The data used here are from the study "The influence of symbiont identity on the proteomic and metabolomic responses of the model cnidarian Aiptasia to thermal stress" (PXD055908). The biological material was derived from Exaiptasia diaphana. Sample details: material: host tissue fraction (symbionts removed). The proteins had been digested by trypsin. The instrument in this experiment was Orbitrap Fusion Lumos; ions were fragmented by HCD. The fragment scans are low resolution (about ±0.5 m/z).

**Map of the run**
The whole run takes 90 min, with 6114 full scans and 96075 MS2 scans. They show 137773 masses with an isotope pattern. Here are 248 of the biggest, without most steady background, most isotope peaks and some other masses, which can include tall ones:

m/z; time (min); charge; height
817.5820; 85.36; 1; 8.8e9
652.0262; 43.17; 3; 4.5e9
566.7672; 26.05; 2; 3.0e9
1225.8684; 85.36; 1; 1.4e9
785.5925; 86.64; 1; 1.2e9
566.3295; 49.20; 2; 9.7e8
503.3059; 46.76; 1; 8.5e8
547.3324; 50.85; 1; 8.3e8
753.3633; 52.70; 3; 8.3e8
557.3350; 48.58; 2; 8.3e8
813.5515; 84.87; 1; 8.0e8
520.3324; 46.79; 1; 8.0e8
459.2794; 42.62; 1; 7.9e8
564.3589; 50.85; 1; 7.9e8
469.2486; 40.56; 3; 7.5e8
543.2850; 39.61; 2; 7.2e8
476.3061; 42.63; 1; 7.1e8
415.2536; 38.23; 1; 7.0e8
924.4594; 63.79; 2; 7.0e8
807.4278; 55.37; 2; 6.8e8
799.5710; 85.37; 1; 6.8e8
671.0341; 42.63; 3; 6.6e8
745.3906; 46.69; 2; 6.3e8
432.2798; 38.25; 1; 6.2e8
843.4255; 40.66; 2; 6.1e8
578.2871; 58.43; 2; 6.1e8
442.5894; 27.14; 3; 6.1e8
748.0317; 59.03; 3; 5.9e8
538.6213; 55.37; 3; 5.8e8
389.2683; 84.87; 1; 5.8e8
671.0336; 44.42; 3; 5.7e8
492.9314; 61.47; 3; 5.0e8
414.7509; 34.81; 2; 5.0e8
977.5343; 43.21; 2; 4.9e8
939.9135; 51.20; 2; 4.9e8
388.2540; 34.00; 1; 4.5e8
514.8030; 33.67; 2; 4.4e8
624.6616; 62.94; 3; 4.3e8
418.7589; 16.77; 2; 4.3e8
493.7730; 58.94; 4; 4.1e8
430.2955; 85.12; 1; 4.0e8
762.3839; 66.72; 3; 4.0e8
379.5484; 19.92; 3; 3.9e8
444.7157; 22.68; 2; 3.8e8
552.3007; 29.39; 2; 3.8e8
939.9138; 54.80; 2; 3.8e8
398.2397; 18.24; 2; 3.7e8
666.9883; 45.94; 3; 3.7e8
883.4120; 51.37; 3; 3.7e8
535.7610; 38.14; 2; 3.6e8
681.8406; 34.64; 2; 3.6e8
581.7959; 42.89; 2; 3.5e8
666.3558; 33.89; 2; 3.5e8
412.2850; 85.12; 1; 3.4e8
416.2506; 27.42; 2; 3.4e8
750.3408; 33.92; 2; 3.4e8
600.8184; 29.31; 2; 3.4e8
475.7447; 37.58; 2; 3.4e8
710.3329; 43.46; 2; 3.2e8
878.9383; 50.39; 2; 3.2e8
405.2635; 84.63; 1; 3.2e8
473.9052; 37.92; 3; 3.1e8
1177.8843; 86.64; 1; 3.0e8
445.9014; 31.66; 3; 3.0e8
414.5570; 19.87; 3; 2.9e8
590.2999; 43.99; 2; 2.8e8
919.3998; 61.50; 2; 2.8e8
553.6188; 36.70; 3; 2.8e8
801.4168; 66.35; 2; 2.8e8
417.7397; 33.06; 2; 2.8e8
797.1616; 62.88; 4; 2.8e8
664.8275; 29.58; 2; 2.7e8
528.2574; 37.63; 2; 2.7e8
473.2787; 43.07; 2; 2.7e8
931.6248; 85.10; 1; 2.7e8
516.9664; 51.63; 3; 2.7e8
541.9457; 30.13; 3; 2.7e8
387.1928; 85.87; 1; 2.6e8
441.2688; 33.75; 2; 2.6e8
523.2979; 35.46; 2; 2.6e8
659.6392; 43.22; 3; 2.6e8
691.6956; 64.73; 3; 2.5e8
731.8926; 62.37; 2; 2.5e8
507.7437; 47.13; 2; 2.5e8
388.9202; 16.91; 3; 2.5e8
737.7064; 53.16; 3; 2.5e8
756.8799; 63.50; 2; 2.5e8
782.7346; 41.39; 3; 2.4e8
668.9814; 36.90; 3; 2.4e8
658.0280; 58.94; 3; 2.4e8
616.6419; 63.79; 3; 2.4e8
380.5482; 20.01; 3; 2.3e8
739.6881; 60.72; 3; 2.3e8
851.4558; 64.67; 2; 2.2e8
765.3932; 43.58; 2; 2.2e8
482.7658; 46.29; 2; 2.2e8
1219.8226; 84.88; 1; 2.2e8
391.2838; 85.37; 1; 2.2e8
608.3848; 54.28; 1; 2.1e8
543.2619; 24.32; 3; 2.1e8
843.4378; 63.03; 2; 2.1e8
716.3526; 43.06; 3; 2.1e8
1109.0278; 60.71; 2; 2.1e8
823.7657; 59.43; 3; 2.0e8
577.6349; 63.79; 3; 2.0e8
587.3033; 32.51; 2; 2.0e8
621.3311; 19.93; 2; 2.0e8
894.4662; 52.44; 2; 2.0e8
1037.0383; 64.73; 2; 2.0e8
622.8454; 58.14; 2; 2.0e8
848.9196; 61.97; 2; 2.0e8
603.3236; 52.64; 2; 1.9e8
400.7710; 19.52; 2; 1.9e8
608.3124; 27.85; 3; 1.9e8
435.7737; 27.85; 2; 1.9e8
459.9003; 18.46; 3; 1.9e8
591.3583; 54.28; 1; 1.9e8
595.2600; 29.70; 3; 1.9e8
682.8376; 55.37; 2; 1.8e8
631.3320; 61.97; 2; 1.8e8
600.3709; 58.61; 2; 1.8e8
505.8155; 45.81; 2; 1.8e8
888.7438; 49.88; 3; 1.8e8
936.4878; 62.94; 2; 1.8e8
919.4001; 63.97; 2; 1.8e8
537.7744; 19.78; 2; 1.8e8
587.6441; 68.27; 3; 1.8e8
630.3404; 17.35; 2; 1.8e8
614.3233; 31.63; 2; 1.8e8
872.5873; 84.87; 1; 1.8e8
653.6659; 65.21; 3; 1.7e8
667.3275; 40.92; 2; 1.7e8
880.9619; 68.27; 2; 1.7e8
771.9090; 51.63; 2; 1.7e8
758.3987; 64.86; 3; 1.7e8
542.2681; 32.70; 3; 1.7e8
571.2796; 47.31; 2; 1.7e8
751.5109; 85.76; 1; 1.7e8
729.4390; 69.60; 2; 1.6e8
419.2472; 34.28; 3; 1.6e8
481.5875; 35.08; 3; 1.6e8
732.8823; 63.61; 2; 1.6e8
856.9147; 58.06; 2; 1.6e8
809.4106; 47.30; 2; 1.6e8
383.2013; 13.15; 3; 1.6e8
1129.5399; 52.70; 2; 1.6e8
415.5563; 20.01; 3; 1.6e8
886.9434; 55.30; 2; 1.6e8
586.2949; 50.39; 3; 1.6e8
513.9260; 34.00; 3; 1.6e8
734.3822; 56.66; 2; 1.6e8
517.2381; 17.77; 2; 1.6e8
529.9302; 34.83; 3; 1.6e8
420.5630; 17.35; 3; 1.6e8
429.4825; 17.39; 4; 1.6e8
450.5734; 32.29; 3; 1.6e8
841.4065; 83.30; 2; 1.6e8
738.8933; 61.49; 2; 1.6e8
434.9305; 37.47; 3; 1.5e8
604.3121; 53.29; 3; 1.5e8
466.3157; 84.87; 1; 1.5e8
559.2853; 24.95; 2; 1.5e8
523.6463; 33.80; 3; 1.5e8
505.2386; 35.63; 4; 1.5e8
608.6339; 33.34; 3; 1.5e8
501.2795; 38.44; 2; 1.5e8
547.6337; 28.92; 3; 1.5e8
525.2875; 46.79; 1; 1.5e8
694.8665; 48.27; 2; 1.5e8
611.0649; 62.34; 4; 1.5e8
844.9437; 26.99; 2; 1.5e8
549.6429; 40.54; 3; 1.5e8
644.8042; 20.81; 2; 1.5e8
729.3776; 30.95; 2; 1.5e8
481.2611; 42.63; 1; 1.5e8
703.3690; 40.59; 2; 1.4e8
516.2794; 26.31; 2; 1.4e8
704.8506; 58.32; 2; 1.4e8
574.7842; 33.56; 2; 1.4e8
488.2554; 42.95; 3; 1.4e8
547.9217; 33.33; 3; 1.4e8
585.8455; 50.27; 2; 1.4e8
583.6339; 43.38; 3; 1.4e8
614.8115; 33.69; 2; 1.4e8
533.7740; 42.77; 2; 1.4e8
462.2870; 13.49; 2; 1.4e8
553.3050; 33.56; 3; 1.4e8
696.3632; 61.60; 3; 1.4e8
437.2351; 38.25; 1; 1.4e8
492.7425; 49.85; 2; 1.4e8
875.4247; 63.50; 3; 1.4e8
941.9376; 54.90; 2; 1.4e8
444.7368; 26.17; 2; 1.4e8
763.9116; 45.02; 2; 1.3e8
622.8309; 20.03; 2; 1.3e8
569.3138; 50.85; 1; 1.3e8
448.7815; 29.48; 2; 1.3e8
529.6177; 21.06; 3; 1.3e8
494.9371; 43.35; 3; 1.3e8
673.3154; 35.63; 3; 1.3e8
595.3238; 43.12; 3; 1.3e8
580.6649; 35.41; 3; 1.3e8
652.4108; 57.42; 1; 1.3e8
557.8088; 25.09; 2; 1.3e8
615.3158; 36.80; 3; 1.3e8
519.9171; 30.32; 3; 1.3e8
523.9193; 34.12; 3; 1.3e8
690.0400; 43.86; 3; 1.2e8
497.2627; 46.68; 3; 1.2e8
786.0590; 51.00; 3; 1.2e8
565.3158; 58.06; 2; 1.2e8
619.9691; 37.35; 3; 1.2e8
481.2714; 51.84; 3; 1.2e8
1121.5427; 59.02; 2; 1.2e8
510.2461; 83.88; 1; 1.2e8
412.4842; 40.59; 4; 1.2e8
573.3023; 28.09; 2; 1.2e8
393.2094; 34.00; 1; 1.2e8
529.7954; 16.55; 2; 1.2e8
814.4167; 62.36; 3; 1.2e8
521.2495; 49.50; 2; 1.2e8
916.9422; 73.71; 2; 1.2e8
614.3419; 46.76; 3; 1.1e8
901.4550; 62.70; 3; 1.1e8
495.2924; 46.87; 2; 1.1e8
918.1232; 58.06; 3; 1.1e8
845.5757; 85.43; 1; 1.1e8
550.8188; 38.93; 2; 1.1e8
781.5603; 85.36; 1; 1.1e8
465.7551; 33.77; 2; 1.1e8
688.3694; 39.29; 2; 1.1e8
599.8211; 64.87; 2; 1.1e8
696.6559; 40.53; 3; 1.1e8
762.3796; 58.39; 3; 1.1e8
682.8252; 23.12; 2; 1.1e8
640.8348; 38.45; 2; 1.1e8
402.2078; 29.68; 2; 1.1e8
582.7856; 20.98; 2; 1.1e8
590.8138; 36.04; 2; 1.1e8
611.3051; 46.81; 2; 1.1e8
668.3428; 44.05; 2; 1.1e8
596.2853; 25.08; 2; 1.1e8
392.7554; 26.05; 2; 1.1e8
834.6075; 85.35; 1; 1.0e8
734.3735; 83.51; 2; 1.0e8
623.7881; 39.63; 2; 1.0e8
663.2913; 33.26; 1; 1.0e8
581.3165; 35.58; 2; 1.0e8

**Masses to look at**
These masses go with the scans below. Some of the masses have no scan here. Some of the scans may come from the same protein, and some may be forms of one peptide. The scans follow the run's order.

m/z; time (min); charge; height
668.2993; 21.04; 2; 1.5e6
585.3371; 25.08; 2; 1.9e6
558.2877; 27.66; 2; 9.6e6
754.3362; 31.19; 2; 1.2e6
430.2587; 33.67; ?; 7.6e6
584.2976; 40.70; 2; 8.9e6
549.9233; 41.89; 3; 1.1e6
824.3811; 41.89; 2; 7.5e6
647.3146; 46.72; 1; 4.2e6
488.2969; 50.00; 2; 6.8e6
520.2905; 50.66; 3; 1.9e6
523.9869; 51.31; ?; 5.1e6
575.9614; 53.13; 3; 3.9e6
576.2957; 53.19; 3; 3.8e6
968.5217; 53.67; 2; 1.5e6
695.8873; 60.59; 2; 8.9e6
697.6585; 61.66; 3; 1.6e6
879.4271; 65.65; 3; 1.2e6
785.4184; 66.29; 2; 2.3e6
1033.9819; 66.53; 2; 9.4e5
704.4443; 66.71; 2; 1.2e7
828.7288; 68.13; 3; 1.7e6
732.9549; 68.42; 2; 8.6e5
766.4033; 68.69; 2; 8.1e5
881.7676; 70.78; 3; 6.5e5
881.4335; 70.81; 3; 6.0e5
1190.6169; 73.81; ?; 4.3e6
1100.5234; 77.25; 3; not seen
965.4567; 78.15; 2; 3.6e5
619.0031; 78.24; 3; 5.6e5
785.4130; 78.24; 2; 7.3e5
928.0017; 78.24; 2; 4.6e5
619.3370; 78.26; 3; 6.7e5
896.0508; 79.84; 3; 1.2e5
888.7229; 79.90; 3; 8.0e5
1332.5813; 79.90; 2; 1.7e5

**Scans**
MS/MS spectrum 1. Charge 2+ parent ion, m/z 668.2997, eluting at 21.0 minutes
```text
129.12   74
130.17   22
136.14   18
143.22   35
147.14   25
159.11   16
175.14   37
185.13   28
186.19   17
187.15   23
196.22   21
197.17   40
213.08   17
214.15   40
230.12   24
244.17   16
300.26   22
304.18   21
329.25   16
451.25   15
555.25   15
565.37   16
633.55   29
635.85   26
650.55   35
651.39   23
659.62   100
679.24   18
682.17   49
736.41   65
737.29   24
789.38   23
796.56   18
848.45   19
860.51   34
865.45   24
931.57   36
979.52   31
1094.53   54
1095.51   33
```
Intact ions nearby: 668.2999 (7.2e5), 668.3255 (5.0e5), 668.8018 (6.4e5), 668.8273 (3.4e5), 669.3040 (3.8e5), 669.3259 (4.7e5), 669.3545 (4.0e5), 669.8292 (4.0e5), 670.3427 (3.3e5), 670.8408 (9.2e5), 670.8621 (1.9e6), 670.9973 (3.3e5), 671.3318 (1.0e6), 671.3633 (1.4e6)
Suggested sequence: QLDNEGNNFER, near certain
Source protein: Uncharacterized protein (A0A913YAQ1)
Ion assignments:
659.62	precursor-H2O++
736.41	y6
1094.53	y9
214.15	a2
175.14	y1
1095.51	y9 iso1
979.52	y8
865.45	y7
737.29	y6 iso1
304.18	y2
848.45	y7-NH3
679.24	y5
329.25	a3
565.37	y4
451.25	y3

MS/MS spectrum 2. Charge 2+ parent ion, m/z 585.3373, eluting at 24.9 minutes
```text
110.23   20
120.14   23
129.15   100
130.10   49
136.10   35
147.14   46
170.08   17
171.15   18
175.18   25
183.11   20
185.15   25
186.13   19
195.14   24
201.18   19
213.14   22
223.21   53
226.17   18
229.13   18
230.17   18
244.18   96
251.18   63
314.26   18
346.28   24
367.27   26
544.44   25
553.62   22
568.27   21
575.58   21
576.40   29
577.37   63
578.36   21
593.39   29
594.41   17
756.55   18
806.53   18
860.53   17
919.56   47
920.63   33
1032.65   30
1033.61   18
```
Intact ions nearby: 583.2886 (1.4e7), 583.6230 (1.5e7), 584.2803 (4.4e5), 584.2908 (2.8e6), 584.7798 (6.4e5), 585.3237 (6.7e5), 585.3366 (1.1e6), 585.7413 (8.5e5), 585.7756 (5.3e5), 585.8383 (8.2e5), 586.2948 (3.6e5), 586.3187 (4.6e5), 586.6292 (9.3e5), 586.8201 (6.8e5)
Suggested sequence: HLITQPIGYK, near certain
Source protein: Hcy-binding domain-containing protein (A0A913WPH0)
Ion assignments:
129.15	y1-H2O
251.18	b2
577.37	y5
223.21	a2
919.56	y8
147.14	y1
136.10	Imm-Y
920.63	y8 iso1
1032.65	y9
593.39	b5
367.27	y3
346.28	b3-H2O
578.36	y5 iso1
1033.61	y9 iso1
806.53	y7
860.53	b8

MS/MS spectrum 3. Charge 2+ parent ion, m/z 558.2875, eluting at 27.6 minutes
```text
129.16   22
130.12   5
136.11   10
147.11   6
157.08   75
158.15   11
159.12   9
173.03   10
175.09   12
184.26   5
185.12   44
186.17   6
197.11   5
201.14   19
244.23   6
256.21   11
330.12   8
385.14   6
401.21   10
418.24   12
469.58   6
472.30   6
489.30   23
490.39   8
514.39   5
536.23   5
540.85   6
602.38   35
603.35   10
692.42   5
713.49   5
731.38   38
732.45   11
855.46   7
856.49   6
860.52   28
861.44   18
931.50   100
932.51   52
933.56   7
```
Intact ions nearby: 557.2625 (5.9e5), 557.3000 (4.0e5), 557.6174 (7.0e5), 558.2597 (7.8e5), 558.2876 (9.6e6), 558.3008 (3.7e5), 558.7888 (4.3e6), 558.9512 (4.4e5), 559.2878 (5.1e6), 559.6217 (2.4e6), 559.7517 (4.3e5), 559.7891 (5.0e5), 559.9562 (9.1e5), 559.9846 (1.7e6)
Suggested sequence: AIAEELANER, very likely
Source protein: Hcy-binding domain-containing protein (A0A913WPH0)
Ion assignments:
931.50	y8
157.08	a2
932.51	y8 iso1
185.12	b2
731.38	y6
602.38	y5
860.52	y7
489.30	y4
861.44	y7 iso1
175.09	y1
418.24	y3
732.45	y6 iso1
256.21	b3
603.35	y5 iso1
401.21	y3-NH3
490.39	y4 iso1
385.14	b4
472.30	y4-NH3
713.49	y6-H2O

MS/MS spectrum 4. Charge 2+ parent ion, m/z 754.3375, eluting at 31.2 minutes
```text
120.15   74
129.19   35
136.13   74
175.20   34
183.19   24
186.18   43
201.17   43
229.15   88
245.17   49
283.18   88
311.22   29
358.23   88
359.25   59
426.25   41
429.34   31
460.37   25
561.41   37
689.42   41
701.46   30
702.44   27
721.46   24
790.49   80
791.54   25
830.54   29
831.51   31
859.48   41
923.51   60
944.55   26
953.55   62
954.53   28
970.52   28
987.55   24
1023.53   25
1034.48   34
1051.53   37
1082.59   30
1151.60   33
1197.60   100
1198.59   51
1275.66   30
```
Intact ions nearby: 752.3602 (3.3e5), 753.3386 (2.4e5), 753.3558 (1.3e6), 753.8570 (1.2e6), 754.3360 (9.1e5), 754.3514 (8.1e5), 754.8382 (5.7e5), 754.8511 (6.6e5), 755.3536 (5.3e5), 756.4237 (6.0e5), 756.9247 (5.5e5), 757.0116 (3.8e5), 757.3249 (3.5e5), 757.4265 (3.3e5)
Suggested sequence: FYDEYTQTTPSR, near certain
Source protein: Dolichyl-diphosphooligosaccharide--protein glycosyltransferase subunit DAD1 (A0A913XAG4)
Ion assignments:
1197.60	y10
283.18	a2
790.49	y7
136.13	Imm-Y
953.55	y8
1198.59	y10 iso1
426.25	b3
689.42	y6
561.41	y5
175.20	y1
1082.59	y9
311.22	b2
954.53	y8 iso1
460.37	y4
791.54	y7 iso1

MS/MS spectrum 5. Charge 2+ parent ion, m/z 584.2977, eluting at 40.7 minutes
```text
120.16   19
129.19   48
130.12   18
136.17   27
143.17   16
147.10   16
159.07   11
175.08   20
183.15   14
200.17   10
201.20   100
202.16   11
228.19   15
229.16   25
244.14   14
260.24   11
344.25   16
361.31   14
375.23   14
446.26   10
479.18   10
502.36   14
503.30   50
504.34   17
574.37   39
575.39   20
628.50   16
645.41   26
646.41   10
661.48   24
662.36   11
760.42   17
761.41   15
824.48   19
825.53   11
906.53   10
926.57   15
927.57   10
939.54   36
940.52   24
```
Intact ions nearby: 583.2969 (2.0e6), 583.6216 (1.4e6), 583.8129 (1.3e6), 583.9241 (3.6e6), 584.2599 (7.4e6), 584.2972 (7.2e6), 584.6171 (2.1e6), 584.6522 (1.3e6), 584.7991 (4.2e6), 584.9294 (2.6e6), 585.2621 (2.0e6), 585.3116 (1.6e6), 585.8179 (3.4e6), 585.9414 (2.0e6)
Suggested sequence: DLDYSNVTIK, near certain
Source protein: Uncharacterized protein (A0A913YAQ1)
Ion assignments:
201.20	a2
129.19	y1-H2O
574.37	y5
939.54	y8
136.17	Imm-Y
229.16	b2
661.48	y6
940.52	y8 iso1
824.48	y7
147.10	y1
344.25	b3 or y3-NH3
361.31	y3
825.53	y7 iso1
260.24	y2
662.36	y6 iso1
479.18	a4

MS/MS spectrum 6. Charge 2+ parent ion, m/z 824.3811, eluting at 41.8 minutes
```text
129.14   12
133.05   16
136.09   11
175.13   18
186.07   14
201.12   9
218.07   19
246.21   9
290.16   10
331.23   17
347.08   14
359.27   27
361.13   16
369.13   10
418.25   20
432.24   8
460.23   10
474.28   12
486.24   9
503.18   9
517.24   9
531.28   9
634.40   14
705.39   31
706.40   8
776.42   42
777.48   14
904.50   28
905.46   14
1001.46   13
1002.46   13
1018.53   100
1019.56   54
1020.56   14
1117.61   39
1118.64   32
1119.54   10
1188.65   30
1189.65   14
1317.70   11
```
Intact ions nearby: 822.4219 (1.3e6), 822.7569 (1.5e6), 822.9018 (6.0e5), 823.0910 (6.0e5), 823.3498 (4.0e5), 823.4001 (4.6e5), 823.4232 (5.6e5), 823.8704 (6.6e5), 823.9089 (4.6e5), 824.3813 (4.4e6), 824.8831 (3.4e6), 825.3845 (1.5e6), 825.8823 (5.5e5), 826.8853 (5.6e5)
Suggested sequence: IGC(cam)EAVNQAAC(cam)DLAR, near certain
Source protein: Hcy-binding domain-containing protein (A0A913WPH0)
Ion assignments:
1018.53	y9
1019.56	y9 iso1
776.42	y7
1117.61	y10
1118.64	y10 iso1
705.39	y6
1188.65	y11
904.50	y8
359.27	y3
175.13	y1
331.23	b3
1189.65	y11 iso1
777.48	y7 iso1
905.46	y8 iso1
634.40	y5
1001.46	y9-NH3
474.28	y4
1317.70	y12
460.23	b4
246.21	y2
531.28	b5
706.40	y6 iso1
432.24	a4

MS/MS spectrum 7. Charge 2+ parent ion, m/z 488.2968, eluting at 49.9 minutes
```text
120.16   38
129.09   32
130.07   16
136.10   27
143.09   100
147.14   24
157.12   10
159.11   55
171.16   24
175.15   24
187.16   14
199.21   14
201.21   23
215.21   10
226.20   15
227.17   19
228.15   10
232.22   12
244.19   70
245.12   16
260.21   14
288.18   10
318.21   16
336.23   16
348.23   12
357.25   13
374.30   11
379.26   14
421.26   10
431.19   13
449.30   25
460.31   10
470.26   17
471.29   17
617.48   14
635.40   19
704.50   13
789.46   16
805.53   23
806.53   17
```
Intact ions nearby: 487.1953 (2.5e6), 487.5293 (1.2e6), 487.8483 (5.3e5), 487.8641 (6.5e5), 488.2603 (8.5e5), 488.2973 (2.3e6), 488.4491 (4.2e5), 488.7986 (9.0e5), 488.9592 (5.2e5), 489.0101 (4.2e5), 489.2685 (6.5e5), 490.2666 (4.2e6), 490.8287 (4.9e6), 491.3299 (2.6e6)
Suggested sequence: GITSFIIPK, near certain
Source protein: Short/branched chain specific acyl-CoA dehydrogenase, mitochondrial (A0A913XSG1)
Ion assignments:
143.09	a2
244.19	y2 or a3
120.16	Imm-F
129.09	y1-H2O
171.16	b2
147.14	y1
805.53	y7
227.17	y2-NH3
470.26	y4
226.20	y2-H2O
617.48	y5
357.25	y3
704.50	y6

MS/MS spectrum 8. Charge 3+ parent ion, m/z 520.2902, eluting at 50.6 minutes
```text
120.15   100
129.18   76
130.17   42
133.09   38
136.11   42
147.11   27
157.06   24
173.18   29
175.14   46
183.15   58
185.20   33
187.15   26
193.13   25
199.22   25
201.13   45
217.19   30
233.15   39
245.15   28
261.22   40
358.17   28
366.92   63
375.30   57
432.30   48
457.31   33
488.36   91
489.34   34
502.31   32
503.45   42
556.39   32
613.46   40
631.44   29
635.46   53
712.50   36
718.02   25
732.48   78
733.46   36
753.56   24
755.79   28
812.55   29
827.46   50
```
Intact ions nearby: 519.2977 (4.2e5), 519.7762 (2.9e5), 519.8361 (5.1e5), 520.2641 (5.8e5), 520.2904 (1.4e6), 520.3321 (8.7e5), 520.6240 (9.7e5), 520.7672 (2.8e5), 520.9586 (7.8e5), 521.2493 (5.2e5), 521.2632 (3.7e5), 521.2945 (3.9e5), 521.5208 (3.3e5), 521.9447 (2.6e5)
Suggested sequence: KNDVVGVDPFLISR, near certain
Source protein: Xaa-Pro aminopeptidase 1 (A0A913XIA0)
Ion assignments:
120.15	Imm-F
488.36	y4
732.48	y6
366.92	y6++
375.30	y3
635.46	y5
827.46	b8
175.14	y1
613.46	b6
733.46	y6 iso1
712.50	b7
489.34	y4 iso1
457.31	b4
556.39	b5
502.31	y9++
245.15	y2-NH3
358.17	b3

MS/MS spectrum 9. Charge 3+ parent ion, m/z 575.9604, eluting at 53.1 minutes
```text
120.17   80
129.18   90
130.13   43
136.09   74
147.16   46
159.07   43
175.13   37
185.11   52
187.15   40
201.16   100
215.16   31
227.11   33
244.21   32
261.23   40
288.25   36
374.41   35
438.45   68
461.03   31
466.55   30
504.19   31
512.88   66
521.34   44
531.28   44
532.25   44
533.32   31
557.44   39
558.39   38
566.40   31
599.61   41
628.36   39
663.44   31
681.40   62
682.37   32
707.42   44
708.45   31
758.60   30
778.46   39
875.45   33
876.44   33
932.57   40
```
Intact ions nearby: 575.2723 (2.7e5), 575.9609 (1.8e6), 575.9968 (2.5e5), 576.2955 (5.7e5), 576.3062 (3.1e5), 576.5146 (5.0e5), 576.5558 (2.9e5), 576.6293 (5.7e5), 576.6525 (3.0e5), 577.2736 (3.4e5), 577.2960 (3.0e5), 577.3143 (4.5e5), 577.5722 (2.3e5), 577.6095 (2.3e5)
Suggested sequence: IGHDNSGIGPAWFLNK, near certain
Source protein: Uncharacterized protein (A0A913YAQ1)
Ion assignments:
129.18	y1-H2O
120.17	Imm-F
681.40	b7
147.16	y1
521.34	y4
707.42	y5
159.07	Imm-W
932.57	y8
261.23	y2
778.46	y6
374.41	y3
875.45	y7
682.37	b7 iso1

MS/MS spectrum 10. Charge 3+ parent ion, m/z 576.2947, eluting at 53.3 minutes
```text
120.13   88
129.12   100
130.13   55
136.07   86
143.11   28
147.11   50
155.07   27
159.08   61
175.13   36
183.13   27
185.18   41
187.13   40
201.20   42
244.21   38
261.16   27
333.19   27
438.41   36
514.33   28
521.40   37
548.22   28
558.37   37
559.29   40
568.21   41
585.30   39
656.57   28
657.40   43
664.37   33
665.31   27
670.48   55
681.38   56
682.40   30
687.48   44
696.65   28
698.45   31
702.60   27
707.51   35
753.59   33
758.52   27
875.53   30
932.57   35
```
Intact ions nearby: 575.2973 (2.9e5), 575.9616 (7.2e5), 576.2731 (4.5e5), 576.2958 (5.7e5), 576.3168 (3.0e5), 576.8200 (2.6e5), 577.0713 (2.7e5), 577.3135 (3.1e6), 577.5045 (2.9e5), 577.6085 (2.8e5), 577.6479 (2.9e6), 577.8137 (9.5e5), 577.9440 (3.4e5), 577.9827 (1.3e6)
Suggested sequence: IGHDNSGIGPAWFLNK as its M+1 isotope, near certain
Source protein: Uncharacterized protein (A0A913YAQ1)
Ion assignments:
120.13	Imm-F
159.08	Imm-W
681.38	b7
147.11	y1
521.40	y4
438.41	y7++
932.57	y8
707.51	y5
664.37	b7-NH3
875.53	y7
682.40	b7 iso1
143.11	a2
261.16	y2
155.07	b3++

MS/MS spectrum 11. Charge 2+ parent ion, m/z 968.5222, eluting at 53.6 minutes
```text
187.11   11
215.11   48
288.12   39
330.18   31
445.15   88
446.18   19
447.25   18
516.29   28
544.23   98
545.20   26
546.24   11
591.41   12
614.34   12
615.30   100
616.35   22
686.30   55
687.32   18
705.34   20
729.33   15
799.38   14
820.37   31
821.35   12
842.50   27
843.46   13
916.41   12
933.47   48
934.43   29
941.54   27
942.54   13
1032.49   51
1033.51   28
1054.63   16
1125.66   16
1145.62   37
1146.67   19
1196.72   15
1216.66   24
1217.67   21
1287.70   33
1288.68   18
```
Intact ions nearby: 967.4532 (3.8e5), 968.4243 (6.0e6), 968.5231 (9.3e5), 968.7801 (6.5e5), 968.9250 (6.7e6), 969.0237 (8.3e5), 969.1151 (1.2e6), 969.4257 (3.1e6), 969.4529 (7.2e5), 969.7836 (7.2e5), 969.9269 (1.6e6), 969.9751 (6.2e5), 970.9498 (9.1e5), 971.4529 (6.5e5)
Suggested sequence: IGTIYEGSTNIQLNTIAK, toss-up; ADTHTFVNIRQNHLIR as its M+1 isotope, long shot
The evidence is split between these peptides.
Source protein: Short/branched chain specific acyl-CoA dehydrogenase, mitochondrial (A0A913XSG1), if the peptide is right
Ion assignments (best match): nothing assigned

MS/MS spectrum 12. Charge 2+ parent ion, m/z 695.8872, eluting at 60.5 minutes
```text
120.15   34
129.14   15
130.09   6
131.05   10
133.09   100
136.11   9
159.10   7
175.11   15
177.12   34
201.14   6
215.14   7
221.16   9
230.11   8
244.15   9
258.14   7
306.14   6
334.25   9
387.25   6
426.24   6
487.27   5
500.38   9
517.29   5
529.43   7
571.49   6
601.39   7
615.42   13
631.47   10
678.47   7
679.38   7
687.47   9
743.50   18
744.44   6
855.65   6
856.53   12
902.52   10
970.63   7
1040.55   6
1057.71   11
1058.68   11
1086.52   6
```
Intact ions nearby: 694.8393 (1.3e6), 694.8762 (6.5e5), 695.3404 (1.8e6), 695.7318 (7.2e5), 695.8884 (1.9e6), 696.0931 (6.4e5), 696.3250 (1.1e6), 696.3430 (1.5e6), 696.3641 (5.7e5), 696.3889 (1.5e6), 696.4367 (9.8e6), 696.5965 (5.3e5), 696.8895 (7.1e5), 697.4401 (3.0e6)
Suggested sequence: (ac)-SGFSNLKDIIVR, near certain
Source protein: Dolichyl-diphosphooligosaccharide--protein glycosyltransferase subunit DAD1 (A0A913XAG4)
Ion assignments:
120.15	Imm-F
743.50	y6
175.11	y1
615.42	y5
856.53	y7
1057.71	y9
631.47	y11++
334.25	b3
500.38	y4
159.10	a2
529.43	y9++
970.63	y8
387.25	y3
744.44	y6 iso1
306.14	a3
1040.55	y9-NH3
130.09	b1
517.29	b5-H2O

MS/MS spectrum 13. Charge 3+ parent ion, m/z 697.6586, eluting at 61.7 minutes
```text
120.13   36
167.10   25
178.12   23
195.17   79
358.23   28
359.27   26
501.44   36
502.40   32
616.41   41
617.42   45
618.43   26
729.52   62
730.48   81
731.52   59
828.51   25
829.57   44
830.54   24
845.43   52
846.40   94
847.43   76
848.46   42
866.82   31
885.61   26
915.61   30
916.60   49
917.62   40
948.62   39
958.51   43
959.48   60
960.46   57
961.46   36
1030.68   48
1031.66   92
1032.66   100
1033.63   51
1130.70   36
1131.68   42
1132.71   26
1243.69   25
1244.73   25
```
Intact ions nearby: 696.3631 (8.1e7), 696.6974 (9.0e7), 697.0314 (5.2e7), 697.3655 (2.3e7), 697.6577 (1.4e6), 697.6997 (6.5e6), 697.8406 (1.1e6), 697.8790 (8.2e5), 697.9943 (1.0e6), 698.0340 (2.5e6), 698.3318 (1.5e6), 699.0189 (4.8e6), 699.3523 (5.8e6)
Suggested sequence: SSGRVDDEDGGGGWRISGQR, very likely
Source protein: GYF domain-containing protein (A0A913YUP2)
Ion assignments:
846.40	b8
959.48	y8
1130.70	y11
866.82	b17++
885.61	y7-NH3
828.51	b8-H2O

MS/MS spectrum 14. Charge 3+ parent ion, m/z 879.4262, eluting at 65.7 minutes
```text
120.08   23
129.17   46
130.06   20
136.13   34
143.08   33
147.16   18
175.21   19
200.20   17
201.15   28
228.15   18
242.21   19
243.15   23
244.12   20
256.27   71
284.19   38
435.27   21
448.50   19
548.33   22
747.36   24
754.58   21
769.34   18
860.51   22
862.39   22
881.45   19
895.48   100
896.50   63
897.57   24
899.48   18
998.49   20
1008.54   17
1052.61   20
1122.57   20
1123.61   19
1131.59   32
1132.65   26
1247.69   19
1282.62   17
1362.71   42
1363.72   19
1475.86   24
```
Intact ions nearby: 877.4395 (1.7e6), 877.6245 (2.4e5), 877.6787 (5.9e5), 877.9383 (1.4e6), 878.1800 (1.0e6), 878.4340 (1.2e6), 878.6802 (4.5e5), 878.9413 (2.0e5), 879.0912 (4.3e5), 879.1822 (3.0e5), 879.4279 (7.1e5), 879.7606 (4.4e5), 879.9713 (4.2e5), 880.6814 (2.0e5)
Suggested sequence: EVANEGDALVAGNIC(cam)NLPSYLSGGSK as its M+1 isotope, very likely
Source protein: Hcy-binding domain-containing protein (A0A913WPH0)
Ion assignments:
895.48	y9
896.50	y9 iso1
129.17	y1-H2O
136.13	Imm-Y
201.15	a2
548.33	y6
862.39	b17-H2O++ or b17-NH3++
435.27	y5
1122.57	y11
998.49	b10
1052.61	b11-NH3
448.50	y9++
881.45	b9-H2O
899.48	b9
769.34	b8-NH3
147.16	y1
1282.62	y12
1008.54	y10

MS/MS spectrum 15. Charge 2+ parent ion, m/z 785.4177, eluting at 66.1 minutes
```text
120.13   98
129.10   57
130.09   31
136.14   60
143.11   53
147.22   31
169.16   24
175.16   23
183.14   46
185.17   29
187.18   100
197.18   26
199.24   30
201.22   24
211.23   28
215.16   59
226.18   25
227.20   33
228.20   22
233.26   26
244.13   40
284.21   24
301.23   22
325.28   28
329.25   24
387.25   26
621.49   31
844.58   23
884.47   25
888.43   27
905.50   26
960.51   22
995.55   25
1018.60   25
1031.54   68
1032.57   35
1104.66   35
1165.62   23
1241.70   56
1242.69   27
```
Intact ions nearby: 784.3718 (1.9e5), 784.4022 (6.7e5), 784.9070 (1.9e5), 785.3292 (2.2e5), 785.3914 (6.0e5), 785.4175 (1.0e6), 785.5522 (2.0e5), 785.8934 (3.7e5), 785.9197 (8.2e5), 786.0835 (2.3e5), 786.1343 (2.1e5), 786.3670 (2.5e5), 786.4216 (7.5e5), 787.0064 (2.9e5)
Suggested sequence: TLNPIFNETFVFK, very likely
Source protein: C2 domain-containing protein (A0A913YLU5)
Ion assignments:
187.18	a2
120.13	Imm-F
1031.54	y8
215.16	b2
129.10	y1-H2O
1241.70	y10
1032.57	y8 iso1
147.22	y1
621.49	y10++
1242.69	y10 iso1
197.18	b2-H2O
884.47	y7
329.25	b3
301.23	a3

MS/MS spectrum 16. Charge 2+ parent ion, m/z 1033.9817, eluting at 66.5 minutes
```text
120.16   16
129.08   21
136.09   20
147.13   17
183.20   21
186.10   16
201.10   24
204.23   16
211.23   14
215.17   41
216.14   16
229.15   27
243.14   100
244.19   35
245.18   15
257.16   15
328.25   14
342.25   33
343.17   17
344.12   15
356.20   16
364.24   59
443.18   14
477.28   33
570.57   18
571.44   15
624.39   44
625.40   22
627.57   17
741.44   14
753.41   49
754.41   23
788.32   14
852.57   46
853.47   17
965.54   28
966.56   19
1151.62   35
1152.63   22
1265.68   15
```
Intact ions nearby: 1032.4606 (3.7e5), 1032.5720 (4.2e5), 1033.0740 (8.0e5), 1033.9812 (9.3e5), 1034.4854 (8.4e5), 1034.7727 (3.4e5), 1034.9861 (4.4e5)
Suggested sequence: IEVEDDTNGEIVEFLC(cam)GK, near certain
Source protein: Uncharacterized protein (A0A913YAQ1)
Ion assignments:
243.14	b2
364.24	y3
753.41	y6
852.57	y7
624.39	y5
215.17	a2
1151.62	y10
477.28	y4
342.25	b3
965.54	y8
754.41	y6 iso1
1152.63	y10 iso1
625.40	y5 iso1
129.08	y1-H2O
966.56	y8 iso1
853.47	y7 iso1
147.13	y1
186.10	y2-H2O
120.16	Imm-F
204.23	y2
1265.68	y11
741.44	y13++

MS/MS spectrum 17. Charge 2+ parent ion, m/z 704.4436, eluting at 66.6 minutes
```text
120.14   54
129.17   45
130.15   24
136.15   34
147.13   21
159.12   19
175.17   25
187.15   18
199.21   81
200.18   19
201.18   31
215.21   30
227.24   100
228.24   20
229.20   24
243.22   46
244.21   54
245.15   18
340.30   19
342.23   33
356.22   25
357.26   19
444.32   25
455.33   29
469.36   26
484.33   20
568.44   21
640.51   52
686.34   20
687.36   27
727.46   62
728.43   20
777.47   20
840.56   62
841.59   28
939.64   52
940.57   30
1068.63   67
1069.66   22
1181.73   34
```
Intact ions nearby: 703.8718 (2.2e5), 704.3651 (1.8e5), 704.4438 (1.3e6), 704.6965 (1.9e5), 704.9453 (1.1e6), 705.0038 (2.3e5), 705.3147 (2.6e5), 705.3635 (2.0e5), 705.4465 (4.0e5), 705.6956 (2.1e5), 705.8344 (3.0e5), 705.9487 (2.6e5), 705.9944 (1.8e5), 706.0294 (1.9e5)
Suggested sequence: LLIEVLSPVSLPK, near certain
Source protein: Xaa-Pro aminopeptidase 1 (A0A913XIA0)
Ion assignments:
227.24	b2
199.21	a2
1068.63	y10
727.46	y7
840.56	y8
244.21	y2
939.64	y9
640.51	y6
129.17	y1-H2O
1181.73	y11
940.57	y9 iso1
841.59	y8 iso1
469.36	b4
444.32	y4
1069.66	y10 iso1
568.44	b5
147.13	y1
728.43	y7 iso1
357.26	y3
340.30	b3

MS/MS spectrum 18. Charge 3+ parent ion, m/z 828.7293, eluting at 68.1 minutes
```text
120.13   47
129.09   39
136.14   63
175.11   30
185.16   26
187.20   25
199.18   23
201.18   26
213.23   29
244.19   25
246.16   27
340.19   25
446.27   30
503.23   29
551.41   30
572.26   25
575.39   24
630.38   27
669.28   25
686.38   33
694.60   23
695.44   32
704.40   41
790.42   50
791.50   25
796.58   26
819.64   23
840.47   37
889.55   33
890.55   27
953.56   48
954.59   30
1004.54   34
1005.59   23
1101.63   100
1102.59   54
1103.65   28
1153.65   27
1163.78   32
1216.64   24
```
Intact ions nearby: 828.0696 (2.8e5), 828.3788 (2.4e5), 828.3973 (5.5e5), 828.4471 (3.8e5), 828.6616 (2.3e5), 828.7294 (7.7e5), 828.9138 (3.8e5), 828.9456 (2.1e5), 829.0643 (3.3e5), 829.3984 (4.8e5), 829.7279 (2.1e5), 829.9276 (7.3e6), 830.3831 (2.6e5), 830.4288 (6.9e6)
Suggested sequence: AGADVIGVNC(cam)YFDPDVC(cam)LQTIR as its M+1 isotope, very likely
Source protein: Hcy-binding domain-containing protein (A0A913WPH0)
Ion assignments:
1101.63	y9
136.14	Imm-Y
1102.59	y9 iso1
790.42	y6
120.13	Imm-F
129.09	b2
1004.54	y8
889.55	y7
551.41	y9++
175.11	y1
503.23	y8++
630.38	y5
791.50	y6 iso1
1216.64	y10
1005.59	y8 iso1

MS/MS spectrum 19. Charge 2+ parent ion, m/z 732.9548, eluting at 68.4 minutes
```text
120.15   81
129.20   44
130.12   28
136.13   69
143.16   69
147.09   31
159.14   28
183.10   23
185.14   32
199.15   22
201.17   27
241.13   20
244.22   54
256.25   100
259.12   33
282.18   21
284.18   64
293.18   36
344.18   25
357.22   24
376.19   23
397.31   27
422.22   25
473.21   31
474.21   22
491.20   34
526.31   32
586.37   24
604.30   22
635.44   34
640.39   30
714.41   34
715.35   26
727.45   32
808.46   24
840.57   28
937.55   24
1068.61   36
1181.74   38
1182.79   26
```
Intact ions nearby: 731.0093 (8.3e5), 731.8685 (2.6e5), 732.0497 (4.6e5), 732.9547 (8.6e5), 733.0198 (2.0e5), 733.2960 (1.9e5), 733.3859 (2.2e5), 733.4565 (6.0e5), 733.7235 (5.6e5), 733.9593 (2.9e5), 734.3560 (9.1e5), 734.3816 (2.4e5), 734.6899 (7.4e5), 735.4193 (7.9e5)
Suggested sequence: (cam)-LLIEVLSPVSLPK, toss-up
Source protein: Xaa-Pro aminopeptidase 1 (A0A913XIA0), if the peptide is right
Ion assignments:
256.25	a2
143.16	a1
284.18	b2
244.22	y2
129.20	y1-H2O
1181.74	y11
1068.61	y10
727.45	y7
526.31	b4
147.09	y1
640.39	y6
840.57	y8
397.31	b3
1182.79	y11 iso1
357.22	y3

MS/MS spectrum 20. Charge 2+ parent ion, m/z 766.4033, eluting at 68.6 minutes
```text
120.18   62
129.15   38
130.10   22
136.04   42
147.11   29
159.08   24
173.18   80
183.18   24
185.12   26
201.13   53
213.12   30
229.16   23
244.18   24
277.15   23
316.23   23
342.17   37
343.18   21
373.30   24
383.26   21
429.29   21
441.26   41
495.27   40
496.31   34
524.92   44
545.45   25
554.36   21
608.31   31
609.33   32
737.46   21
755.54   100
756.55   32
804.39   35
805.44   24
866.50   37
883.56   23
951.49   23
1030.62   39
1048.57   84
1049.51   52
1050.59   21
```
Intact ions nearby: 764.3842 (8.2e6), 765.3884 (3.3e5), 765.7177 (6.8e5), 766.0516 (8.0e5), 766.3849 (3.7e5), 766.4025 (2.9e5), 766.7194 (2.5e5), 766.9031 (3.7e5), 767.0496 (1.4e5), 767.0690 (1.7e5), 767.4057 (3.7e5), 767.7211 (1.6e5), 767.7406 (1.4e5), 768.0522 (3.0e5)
Suggested sequence: SIDDAFQPLGDLIK, near certain
Source protein: GYF domain-containing protein (A0A913YUP2)
Ion assignments:
755.54	y7
173.18	a2
120.18	Imm-F
201.13	b2
1030.62	y9
129.15	y1-H2O
756.55	y7 iso1
609.33	y11++
147.11	y1
545.45	y5
183.18	b2-H2O
373.30	y3
316.23	b3
883.56	y8
737.46	y7-H2O

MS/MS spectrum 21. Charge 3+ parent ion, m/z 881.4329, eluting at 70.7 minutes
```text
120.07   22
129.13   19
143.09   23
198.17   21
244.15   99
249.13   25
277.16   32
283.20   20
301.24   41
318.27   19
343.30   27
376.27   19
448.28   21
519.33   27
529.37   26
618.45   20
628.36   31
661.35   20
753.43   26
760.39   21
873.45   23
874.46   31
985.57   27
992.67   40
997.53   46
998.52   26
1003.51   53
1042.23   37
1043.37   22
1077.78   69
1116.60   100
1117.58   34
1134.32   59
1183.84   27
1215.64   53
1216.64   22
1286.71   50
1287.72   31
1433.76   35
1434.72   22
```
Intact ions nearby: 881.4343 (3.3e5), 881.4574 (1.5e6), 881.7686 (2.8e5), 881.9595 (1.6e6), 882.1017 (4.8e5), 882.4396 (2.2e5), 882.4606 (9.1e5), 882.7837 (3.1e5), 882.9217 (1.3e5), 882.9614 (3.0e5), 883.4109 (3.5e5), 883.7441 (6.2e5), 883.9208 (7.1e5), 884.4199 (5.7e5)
Suggested sequence: EFVLAVLDRQDTEEPFYASAWR, near certain
Source protein: Uncharacterized protein (A0A913YAQ1)
Ion assignments:
1077.78	y18++
1134.32	y19++
1286.71	b11
997.53	y8
992.67	y16++
1042.23	y17++
277.16	b2
1287.72	b11 iso1
628.36	y10++
1183.84	y20++
519.33	y4
343.30	y2-H2O
998.52	y8 iso1
753.43	y6
249.13	a2
120.07	Imm-F
376.27	b3

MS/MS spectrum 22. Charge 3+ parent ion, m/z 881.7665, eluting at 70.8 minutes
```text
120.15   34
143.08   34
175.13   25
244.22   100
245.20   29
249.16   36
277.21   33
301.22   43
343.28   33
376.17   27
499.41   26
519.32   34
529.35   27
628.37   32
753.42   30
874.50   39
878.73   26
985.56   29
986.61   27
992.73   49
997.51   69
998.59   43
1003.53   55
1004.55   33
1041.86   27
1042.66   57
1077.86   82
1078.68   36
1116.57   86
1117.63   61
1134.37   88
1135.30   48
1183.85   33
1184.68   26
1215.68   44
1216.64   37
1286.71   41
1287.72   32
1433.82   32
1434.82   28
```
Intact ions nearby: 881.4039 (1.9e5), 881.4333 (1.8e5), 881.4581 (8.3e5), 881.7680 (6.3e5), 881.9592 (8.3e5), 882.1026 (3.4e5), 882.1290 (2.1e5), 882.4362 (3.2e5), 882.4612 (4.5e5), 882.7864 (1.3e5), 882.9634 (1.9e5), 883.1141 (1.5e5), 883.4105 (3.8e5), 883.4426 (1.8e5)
Suggested sequence: EFVLAVLDRQDTEEPFYASAWR as its M+1 isotope, very likely
Source protein: Uncharacterized protein (A0A913YAQ1)
Ion assignments:
1134.37	y19++
1077.86	y18++
997.51	y8
992.73	y16++
998.59	y8 iso1
1286.71	b11
249.16	a2
519.32	y4
120.15	Imm-F
277.21	b2
1183.85	y20++
343.28	y2-H2O
1287.72	b11 iso1
628.37	y10++
753.42	y6
376.17	b3
1041.86	y17++
499.41	y8++
878.73	y14++
175.13	y1

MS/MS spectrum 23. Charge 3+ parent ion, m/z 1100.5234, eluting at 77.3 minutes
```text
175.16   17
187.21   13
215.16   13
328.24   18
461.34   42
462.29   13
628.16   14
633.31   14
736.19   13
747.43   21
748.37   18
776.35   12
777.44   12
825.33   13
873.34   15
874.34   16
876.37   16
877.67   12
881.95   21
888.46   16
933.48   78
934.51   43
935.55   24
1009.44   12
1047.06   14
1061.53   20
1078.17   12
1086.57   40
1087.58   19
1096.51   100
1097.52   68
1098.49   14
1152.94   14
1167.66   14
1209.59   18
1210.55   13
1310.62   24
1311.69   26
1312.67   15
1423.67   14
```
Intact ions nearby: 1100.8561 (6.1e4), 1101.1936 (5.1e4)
Suggested sequence: VDIFTGNQWGAGTDSNVLLTIYGENGDTGQR as its M+1 isotope, very likely
Source protein: Uncharacterized protein (A0A913YAQ1)
Ion assignments:
1096.51	y10
933.48	y9
1097.52	y10 iso1
934.51	y9 iso1
461.34	y4
1310.62	y12
881.95	b17++
747.43	b7 or y7
1061.53	b9
1209.59	y11
328.24	b3
175.16	y1
876.37	y8
633.31	y6 or b6
1423.67	y13
1210.55	y11 iso1
215.16	b2
187.21	a2
462.29	y4 iso1

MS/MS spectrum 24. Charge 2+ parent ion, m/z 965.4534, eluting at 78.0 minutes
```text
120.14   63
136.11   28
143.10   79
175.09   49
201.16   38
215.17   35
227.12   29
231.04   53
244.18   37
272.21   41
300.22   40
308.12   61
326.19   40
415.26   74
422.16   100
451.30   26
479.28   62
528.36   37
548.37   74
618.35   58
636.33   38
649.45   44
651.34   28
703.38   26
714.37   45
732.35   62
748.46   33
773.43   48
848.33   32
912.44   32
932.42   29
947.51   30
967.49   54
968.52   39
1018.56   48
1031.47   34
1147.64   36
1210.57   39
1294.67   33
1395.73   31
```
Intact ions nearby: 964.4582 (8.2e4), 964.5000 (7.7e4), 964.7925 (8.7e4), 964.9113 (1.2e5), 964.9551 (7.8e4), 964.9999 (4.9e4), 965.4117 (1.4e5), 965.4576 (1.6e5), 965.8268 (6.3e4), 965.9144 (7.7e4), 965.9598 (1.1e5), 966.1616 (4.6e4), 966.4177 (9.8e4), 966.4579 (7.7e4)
Suggested sequence: (pyro)-QYM(ox)ITFEAANLTPFER, near certain
Source protein: Xaa-Pro aminopeptidase 1 (A0A913XIA0)
Ion assignments:
422.16	b3
548.37	y4
120.14	Imm-F
618.35	b5-H2O
175.09	y1
1018.56	y9
649.45	y5
636.33	b5
1147.64	y10
1294.67	y11
912.44	b7
1395.73	y12
947.51	y8
136.11	Imm-Y
451.30	y3

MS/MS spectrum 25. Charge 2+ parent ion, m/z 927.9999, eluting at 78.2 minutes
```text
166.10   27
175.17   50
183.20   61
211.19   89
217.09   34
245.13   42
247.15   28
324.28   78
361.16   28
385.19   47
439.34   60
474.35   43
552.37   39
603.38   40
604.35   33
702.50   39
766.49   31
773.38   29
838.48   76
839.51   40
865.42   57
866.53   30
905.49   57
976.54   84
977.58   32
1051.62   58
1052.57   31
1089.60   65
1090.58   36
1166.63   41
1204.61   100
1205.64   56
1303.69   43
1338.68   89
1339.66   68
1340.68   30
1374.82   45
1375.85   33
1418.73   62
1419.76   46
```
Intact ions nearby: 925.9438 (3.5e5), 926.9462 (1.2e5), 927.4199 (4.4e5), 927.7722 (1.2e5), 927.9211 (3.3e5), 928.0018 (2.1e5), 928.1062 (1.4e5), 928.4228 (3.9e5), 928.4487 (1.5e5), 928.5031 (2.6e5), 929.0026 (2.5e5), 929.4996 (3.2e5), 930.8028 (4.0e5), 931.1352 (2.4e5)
Suggested sequence: LPLIDVDLASTINEWR, near certain
Source protein: C2 domain-containing protein (A0A913YLU5)
Ion assignments:
1204.61	y10
211.19	b2
976.54	y8
324.28	b3
1089.60	y9
1418.73	y12
183.20	a2
905.49	y7
1205.64	y10 iso1
175.17	y1
1419.76	y12 iso1
1303.69	y11
552.37	b5
1090.58	y9 iso1
604.35	y4
977.58	y8 iso1
766.49	b7
361.16	y2

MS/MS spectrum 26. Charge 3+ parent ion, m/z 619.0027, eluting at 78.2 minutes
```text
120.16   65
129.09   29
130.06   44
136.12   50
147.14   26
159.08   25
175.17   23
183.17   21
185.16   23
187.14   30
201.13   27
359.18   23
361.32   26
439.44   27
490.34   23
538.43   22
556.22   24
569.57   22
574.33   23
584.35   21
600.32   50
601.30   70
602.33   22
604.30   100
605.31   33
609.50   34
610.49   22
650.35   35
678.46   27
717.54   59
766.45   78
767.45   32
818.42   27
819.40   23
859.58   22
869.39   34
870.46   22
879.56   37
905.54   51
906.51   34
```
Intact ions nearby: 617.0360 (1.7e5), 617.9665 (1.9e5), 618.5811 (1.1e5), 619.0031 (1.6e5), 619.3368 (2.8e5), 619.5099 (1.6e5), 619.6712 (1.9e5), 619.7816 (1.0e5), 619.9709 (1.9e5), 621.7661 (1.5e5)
Same neutral mass as scan 25, at another charge and at about the same time. Shared peaks include scan 25's y1, y2, y4 and y7.
Suggested sequence: LPLIDVDLASTINEWR, near certain
Source protein: C2 domain-containing protein (A0A913YLU5)
Ion assignments:
604.30	y4
766.45	b7 or y13++
717.54	y5
905.54	y7
879.56	b8
906.51	y7 iso1
605.31	y4 iso1
818.42	y6
361.32	y2
159.08	Imm-W
359.18	y5++
490.34	y3
175.17	y1
183.17	a2

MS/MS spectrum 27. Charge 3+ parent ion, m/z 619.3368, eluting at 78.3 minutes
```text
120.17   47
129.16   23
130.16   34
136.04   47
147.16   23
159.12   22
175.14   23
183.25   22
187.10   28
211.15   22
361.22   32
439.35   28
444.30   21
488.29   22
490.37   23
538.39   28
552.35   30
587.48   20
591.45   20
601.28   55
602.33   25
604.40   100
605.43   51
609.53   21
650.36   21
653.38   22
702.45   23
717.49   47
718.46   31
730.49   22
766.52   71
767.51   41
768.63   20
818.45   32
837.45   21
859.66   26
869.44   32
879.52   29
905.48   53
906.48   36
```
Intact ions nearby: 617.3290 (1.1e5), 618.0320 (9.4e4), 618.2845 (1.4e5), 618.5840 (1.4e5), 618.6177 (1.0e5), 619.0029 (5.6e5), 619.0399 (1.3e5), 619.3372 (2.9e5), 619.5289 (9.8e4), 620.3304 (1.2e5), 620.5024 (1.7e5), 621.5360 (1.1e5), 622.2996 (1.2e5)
Suggested sequence: LPLIDVDLASTINEWR as its M+1 isotope, near certain
Source protein: C2 domain-containing protein (A0A913YLU5)
Ion assignments:
604.40	y4
766.52	y13++ or b7
905.48	y7
605.43	y4 iso1
717.49	y5
906.48	y7 iso1
818.45	y6
361.22	y2
552.35	b5
879.52	b8
175.14	y1
490.37	y3
183.25	a2
159.12	Imm-W
211.15	b2

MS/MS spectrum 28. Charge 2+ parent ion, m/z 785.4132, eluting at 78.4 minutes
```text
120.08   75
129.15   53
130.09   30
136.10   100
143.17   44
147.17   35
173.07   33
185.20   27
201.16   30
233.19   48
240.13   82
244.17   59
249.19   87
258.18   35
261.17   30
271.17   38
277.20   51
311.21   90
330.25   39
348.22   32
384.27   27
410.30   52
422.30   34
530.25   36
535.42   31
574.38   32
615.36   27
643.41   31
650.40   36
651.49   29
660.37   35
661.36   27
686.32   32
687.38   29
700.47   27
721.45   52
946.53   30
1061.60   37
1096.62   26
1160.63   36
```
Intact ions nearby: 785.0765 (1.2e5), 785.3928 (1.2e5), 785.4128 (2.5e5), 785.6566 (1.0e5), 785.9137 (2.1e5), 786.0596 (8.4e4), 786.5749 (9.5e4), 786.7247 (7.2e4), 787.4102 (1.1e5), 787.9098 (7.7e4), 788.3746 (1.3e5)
Suggested sequence: no confident match

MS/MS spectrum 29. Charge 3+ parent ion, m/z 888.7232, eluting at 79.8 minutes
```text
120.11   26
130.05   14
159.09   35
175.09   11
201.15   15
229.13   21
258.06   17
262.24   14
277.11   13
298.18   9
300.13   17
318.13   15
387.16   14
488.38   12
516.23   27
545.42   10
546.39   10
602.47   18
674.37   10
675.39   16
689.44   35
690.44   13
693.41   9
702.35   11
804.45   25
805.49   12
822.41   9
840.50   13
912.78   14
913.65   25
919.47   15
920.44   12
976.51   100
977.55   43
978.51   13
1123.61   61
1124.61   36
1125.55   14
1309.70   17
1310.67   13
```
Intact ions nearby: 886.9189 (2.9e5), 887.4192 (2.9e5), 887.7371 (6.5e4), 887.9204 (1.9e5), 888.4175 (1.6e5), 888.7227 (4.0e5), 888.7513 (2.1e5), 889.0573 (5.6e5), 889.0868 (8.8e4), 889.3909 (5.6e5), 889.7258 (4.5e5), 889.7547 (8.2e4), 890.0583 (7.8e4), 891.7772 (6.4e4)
Suggested sequence: TSEVFEFPC(cam)EEWFGDDSGGLLSR, near certain
Source protein: Uncharacterized protein (A0A913YAQ1)
Ion assignments:
976.51	y10
1123.61	y11
977.55	y10 iso1
159.09	Imm-W
689.44	y7
120.11	Imm-F
804.45	y8
602.47	y6
300.13	b3-H2O
1309.70	y12
675.39	b6-H2O
919.47	y9
318.13	b3
912.78	y16++
262.24	y2
690.44	y7 iso1
840.50	b7
1310.67	y12 iso1
488.38	y4
805.49	y8 iso1
175.09	y1
545.42	y5
693.41	b6
822.41	b7-H2O

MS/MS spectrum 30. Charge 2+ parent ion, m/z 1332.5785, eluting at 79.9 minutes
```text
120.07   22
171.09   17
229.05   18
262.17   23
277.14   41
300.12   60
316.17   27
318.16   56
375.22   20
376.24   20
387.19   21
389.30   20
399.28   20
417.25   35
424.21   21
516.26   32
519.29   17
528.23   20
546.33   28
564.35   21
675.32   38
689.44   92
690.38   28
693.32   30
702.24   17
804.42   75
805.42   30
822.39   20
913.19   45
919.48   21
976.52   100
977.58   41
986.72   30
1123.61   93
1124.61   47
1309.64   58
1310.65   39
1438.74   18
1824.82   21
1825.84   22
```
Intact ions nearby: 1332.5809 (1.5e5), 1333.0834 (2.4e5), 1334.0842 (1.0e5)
The same neutral mass as scan 29, in a different charge state and at about the same time. Recurring here: that scan's b6, y2, y7, y8, y10, y11, y12 and y16++.
Suggested sequence: TSEVFEFPC(cam)EEWFGDDSGGLLSR, near certain
Source protein: Uncharacterized protein (A0A913YAQ1)
Ion assignments:
976.52	y10
1123.61	y11
689.44	y7
804.42	y8
300.12	b3-H2O
1309.64	y12
318.16	b3
1124.61	y11 iso1
913.19	y16++
977.58	y10 iso1
1310.65	y12 iso1
675.32	b6-H2O
417.25	b4
805.42	y8 iso1
693.32	b6
986.72	y17++
546.33	b5-H2O
690.38	y7 iso1
262.17	y2
120.07	Imm-F
1825.84	y16 iso1
1824.82	y16
564.35	b5
919.48	y9 or b8-H2O
389.30	a4
399.28	b4-H2O
822.39	b7-H2O
375.22	y3
1438.74	y13
171.09	b2-H2O

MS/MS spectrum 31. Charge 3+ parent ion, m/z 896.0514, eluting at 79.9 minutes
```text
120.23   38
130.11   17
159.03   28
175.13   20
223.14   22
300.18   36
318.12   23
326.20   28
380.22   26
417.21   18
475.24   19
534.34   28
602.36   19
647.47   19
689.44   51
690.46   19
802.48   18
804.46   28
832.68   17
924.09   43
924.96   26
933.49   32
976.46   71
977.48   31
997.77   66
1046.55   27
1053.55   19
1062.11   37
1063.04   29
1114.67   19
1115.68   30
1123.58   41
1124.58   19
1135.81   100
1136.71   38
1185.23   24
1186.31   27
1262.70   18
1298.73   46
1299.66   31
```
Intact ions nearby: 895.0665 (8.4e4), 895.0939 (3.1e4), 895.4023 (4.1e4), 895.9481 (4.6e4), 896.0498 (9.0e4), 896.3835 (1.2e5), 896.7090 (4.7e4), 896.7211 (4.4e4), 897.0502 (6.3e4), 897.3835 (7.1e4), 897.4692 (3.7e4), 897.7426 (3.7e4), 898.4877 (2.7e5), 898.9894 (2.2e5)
Against scan 29, this peptide measures about 21.98 Da heavier. Recurring here: that scan's b3, y1, y6, y7, y8, y10 and y11. Shifted by that mass, divided by the ion's charge: that scan's y16++ to 924.09.
Suggested sequence: TSEVFEFPC(cam)EEWFGDDSGGLLSR with a sodium ion in place of a proton (+21.982 Da) (unlocalised), very likely
Source protein: Uncharacterized protein (A0A913YAQ1)
Ion assignments:
1135.81	y19++
976.46	y10
997.77	y17++
689.44	y7
924.09	y16++
1123.58	y11
120.23	Imm-F
1062.11	y18++
300.18	b3-H2O
977.48	y10 iso1
804.46	y8
159.03	Imm-W
1185.23	y20++
318.12	b3
175.13	y1
690.46	y7 iso1
1124.58	y11 iso1
602.36	y6
417.21	b4

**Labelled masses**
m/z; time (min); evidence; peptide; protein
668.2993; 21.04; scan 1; QLDNEGNNFER; Uncharacterized protein (A0A913YAQ1)
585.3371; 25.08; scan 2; HLITQPIGYK; Hcy-binding domain-containing protein (A0A913WPH0)
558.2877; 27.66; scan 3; AIAEELANER; Hcy-binding domain-containing protein (A0A913WPH0)
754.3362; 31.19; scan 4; FYDEYTQTTPSR; Dolichyl-diphosphooligosaccharide--protein glycosyltransferase subunit DAD1 (A0A913XAG4)
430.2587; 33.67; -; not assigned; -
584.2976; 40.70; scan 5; DLDYSNVTIK; Uncharacterized protein (A0A913YAQ1)
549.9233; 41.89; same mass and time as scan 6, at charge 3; IGC(cam)EAVNQAAC(cam)DLAR; Hcy-binding domain-containing protein (A0A913WPH0)
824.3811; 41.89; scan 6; IGC(cam)EAVNQAAC(cam)DLAR; Hcy-binding domain-containing protein (A0A913WPH0)
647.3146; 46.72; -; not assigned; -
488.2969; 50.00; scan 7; GITSFIIPK; Short/branched chain specific acyl-CoA dehydrogenase, mitochondrial (A0A913XSG1)
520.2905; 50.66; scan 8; KNDVVGVDPFLISR; Xaa-Pro aminopeptidase 1 (A0A913XIA0)
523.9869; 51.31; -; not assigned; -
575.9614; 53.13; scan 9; IGHDNSGIGPAWFLNK; Uncharacterized protein (A0A913YAQ1)
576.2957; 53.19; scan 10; IGHDNSGIGPAWFLNK as its M+1 isotope; Uncharacterized protein (A0A913YAQ1)
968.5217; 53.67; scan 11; IGTIYEGSTNIQLNTIAK (only a guess); Short/branched chain specific acyl-CoA dehydrogenase, mitochondrial (A0A913XSG1), if the peptide is right
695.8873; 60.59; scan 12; (ac)-SGFSNLKDIIVR; Dolichyl-diphosphooligosaccharide--protein glycosyltransferase subunit DAD1 (A0A913XAG4)
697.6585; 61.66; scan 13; SSGRVDDEDGGGGWRISGQR; GYF domain-containing protein (A0A913YUP2)
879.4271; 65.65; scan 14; EVANEGDALVAGNIC(cam)NLPSYLSGGSK as its M+1 isotope; Hcy-binding domain-containing protein (A0A913WPH0)
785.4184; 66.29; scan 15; TLNPIFNETFVFK; C2 domain-containing protein (A0A913YLU5)
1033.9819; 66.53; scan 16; IEVEDDTNGEIVEFLC(cam)GK; Uncharacterized protein (A0A913YAQ1)
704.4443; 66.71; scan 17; LLIEVLSPVSLPK; Xaa-Pro aminopeptidase 1 (A0A913XIA0)
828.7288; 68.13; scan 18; AGADVIGVNC(cam)YFDPDVC(cam)LQTIR as its M+1 isotope; Hcy-binding domain-containing protein (A0A913WPH0)
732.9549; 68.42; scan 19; (cam)-LLIEVLSPVSLPK (only a guess); Xaa-Pro aminopeptidase 1 (A0A913XIA0), if the peptide is right
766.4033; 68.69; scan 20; SIDDAFQPLGDLIK; GYF domain-containing protein (A0A913YUP2)
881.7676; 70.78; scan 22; EFVLAVLDRQDTEEPFYASAWR as its M+1 isotope; Uncharacterized protein (A0A913YAQ1)
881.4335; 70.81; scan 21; EFVLAVLDRQDTEEPFYASAWR; Uncharacterized protein (A0A913YAQ1)
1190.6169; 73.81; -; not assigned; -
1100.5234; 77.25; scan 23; VDIFTGNQWGAGTDSNVLLTIYGENGDTGQR as its M+1 isotope; Uncharacterized protein (A0A913YAQ1)
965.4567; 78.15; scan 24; (pyro)-QYM(ox)ITFEAANLTPFER; Xaa-Pro aminopeptidase 1 (A0A913XIA0)
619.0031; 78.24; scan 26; LPLIDVDLASTINEWR; C2 domain-containing protein (A0A913YLU5)
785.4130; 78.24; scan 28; not assigned; -
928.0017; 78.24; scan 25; LPLIDVDLASTINEWR; C2 domain-containing protein (A0A913YLU5)
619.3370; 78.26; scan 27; LPLIDVDLASTINEWR as its M+1 isotope; C2 domain-containing protein (A0A913YLU5)
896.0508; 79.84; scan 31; TSEVFEFPC(cam)EEWFGDDSGGLLSR with a sodium ion in place of a proton (+21.982 Da); the site is not settled; Uncharacterized protein (A0A913YAQ1)
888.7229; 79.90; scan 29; TSEVFEFPC(cam)EEWFGDDSGGLLSR; Uncharacterized protein (A0A913YAQ1)
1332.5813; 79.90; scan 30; TSEVFEFPC(cam)EEWFGDDSGGLLSR; Uncharacterized protein (A0A913YAQ1)

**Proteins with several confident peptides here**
- Scans 1, 5, 9, 10, 16, 21, 22, 23, 29, 30 and 31: 7 peptides of Uncharacterized protein (A0A913YAQ1). These scans cover residues 25-66, 89-104, 112-144, 235-252 and 1300-1321 of its 1405 residues.
- Scans 2, 3, 6, 14 and 18: 5 peptides of Hcy-binding domain-containing protein (A0A913WPH0). These scans cover residues 88-128, 202-223, 237-246 and 307-316 of its 403 residues.
- Scans 4 and 12: 2 peptides of Dolichyl-diphosphooligosaccharide--protein glycosyltransferase subunit DAD1 (A0A913XAG4). These scans cover residues 2-25 of its 115 residues.
- Scans 8, 17 and 24: 3 peptides of Xaa-Pro aminopeptidase 1 (A0A913XIA0). These scans cover residues 142-155, 331-343 and 582-597 of its 679 residues. Scan 19 may belong here too.
- Scans 13 and 20: 2 peptides of GYF domain-containing protein (A0A913YUP2). These scans cover residues 197-216 and 496-509 of its 1217 residues.
- Scans 15, 25, 26 and 27: 2 peptides of C2 domain-containing protein (A0A913YLU5). These scans cover residues 143-155 and 188-203 of its 375 residues.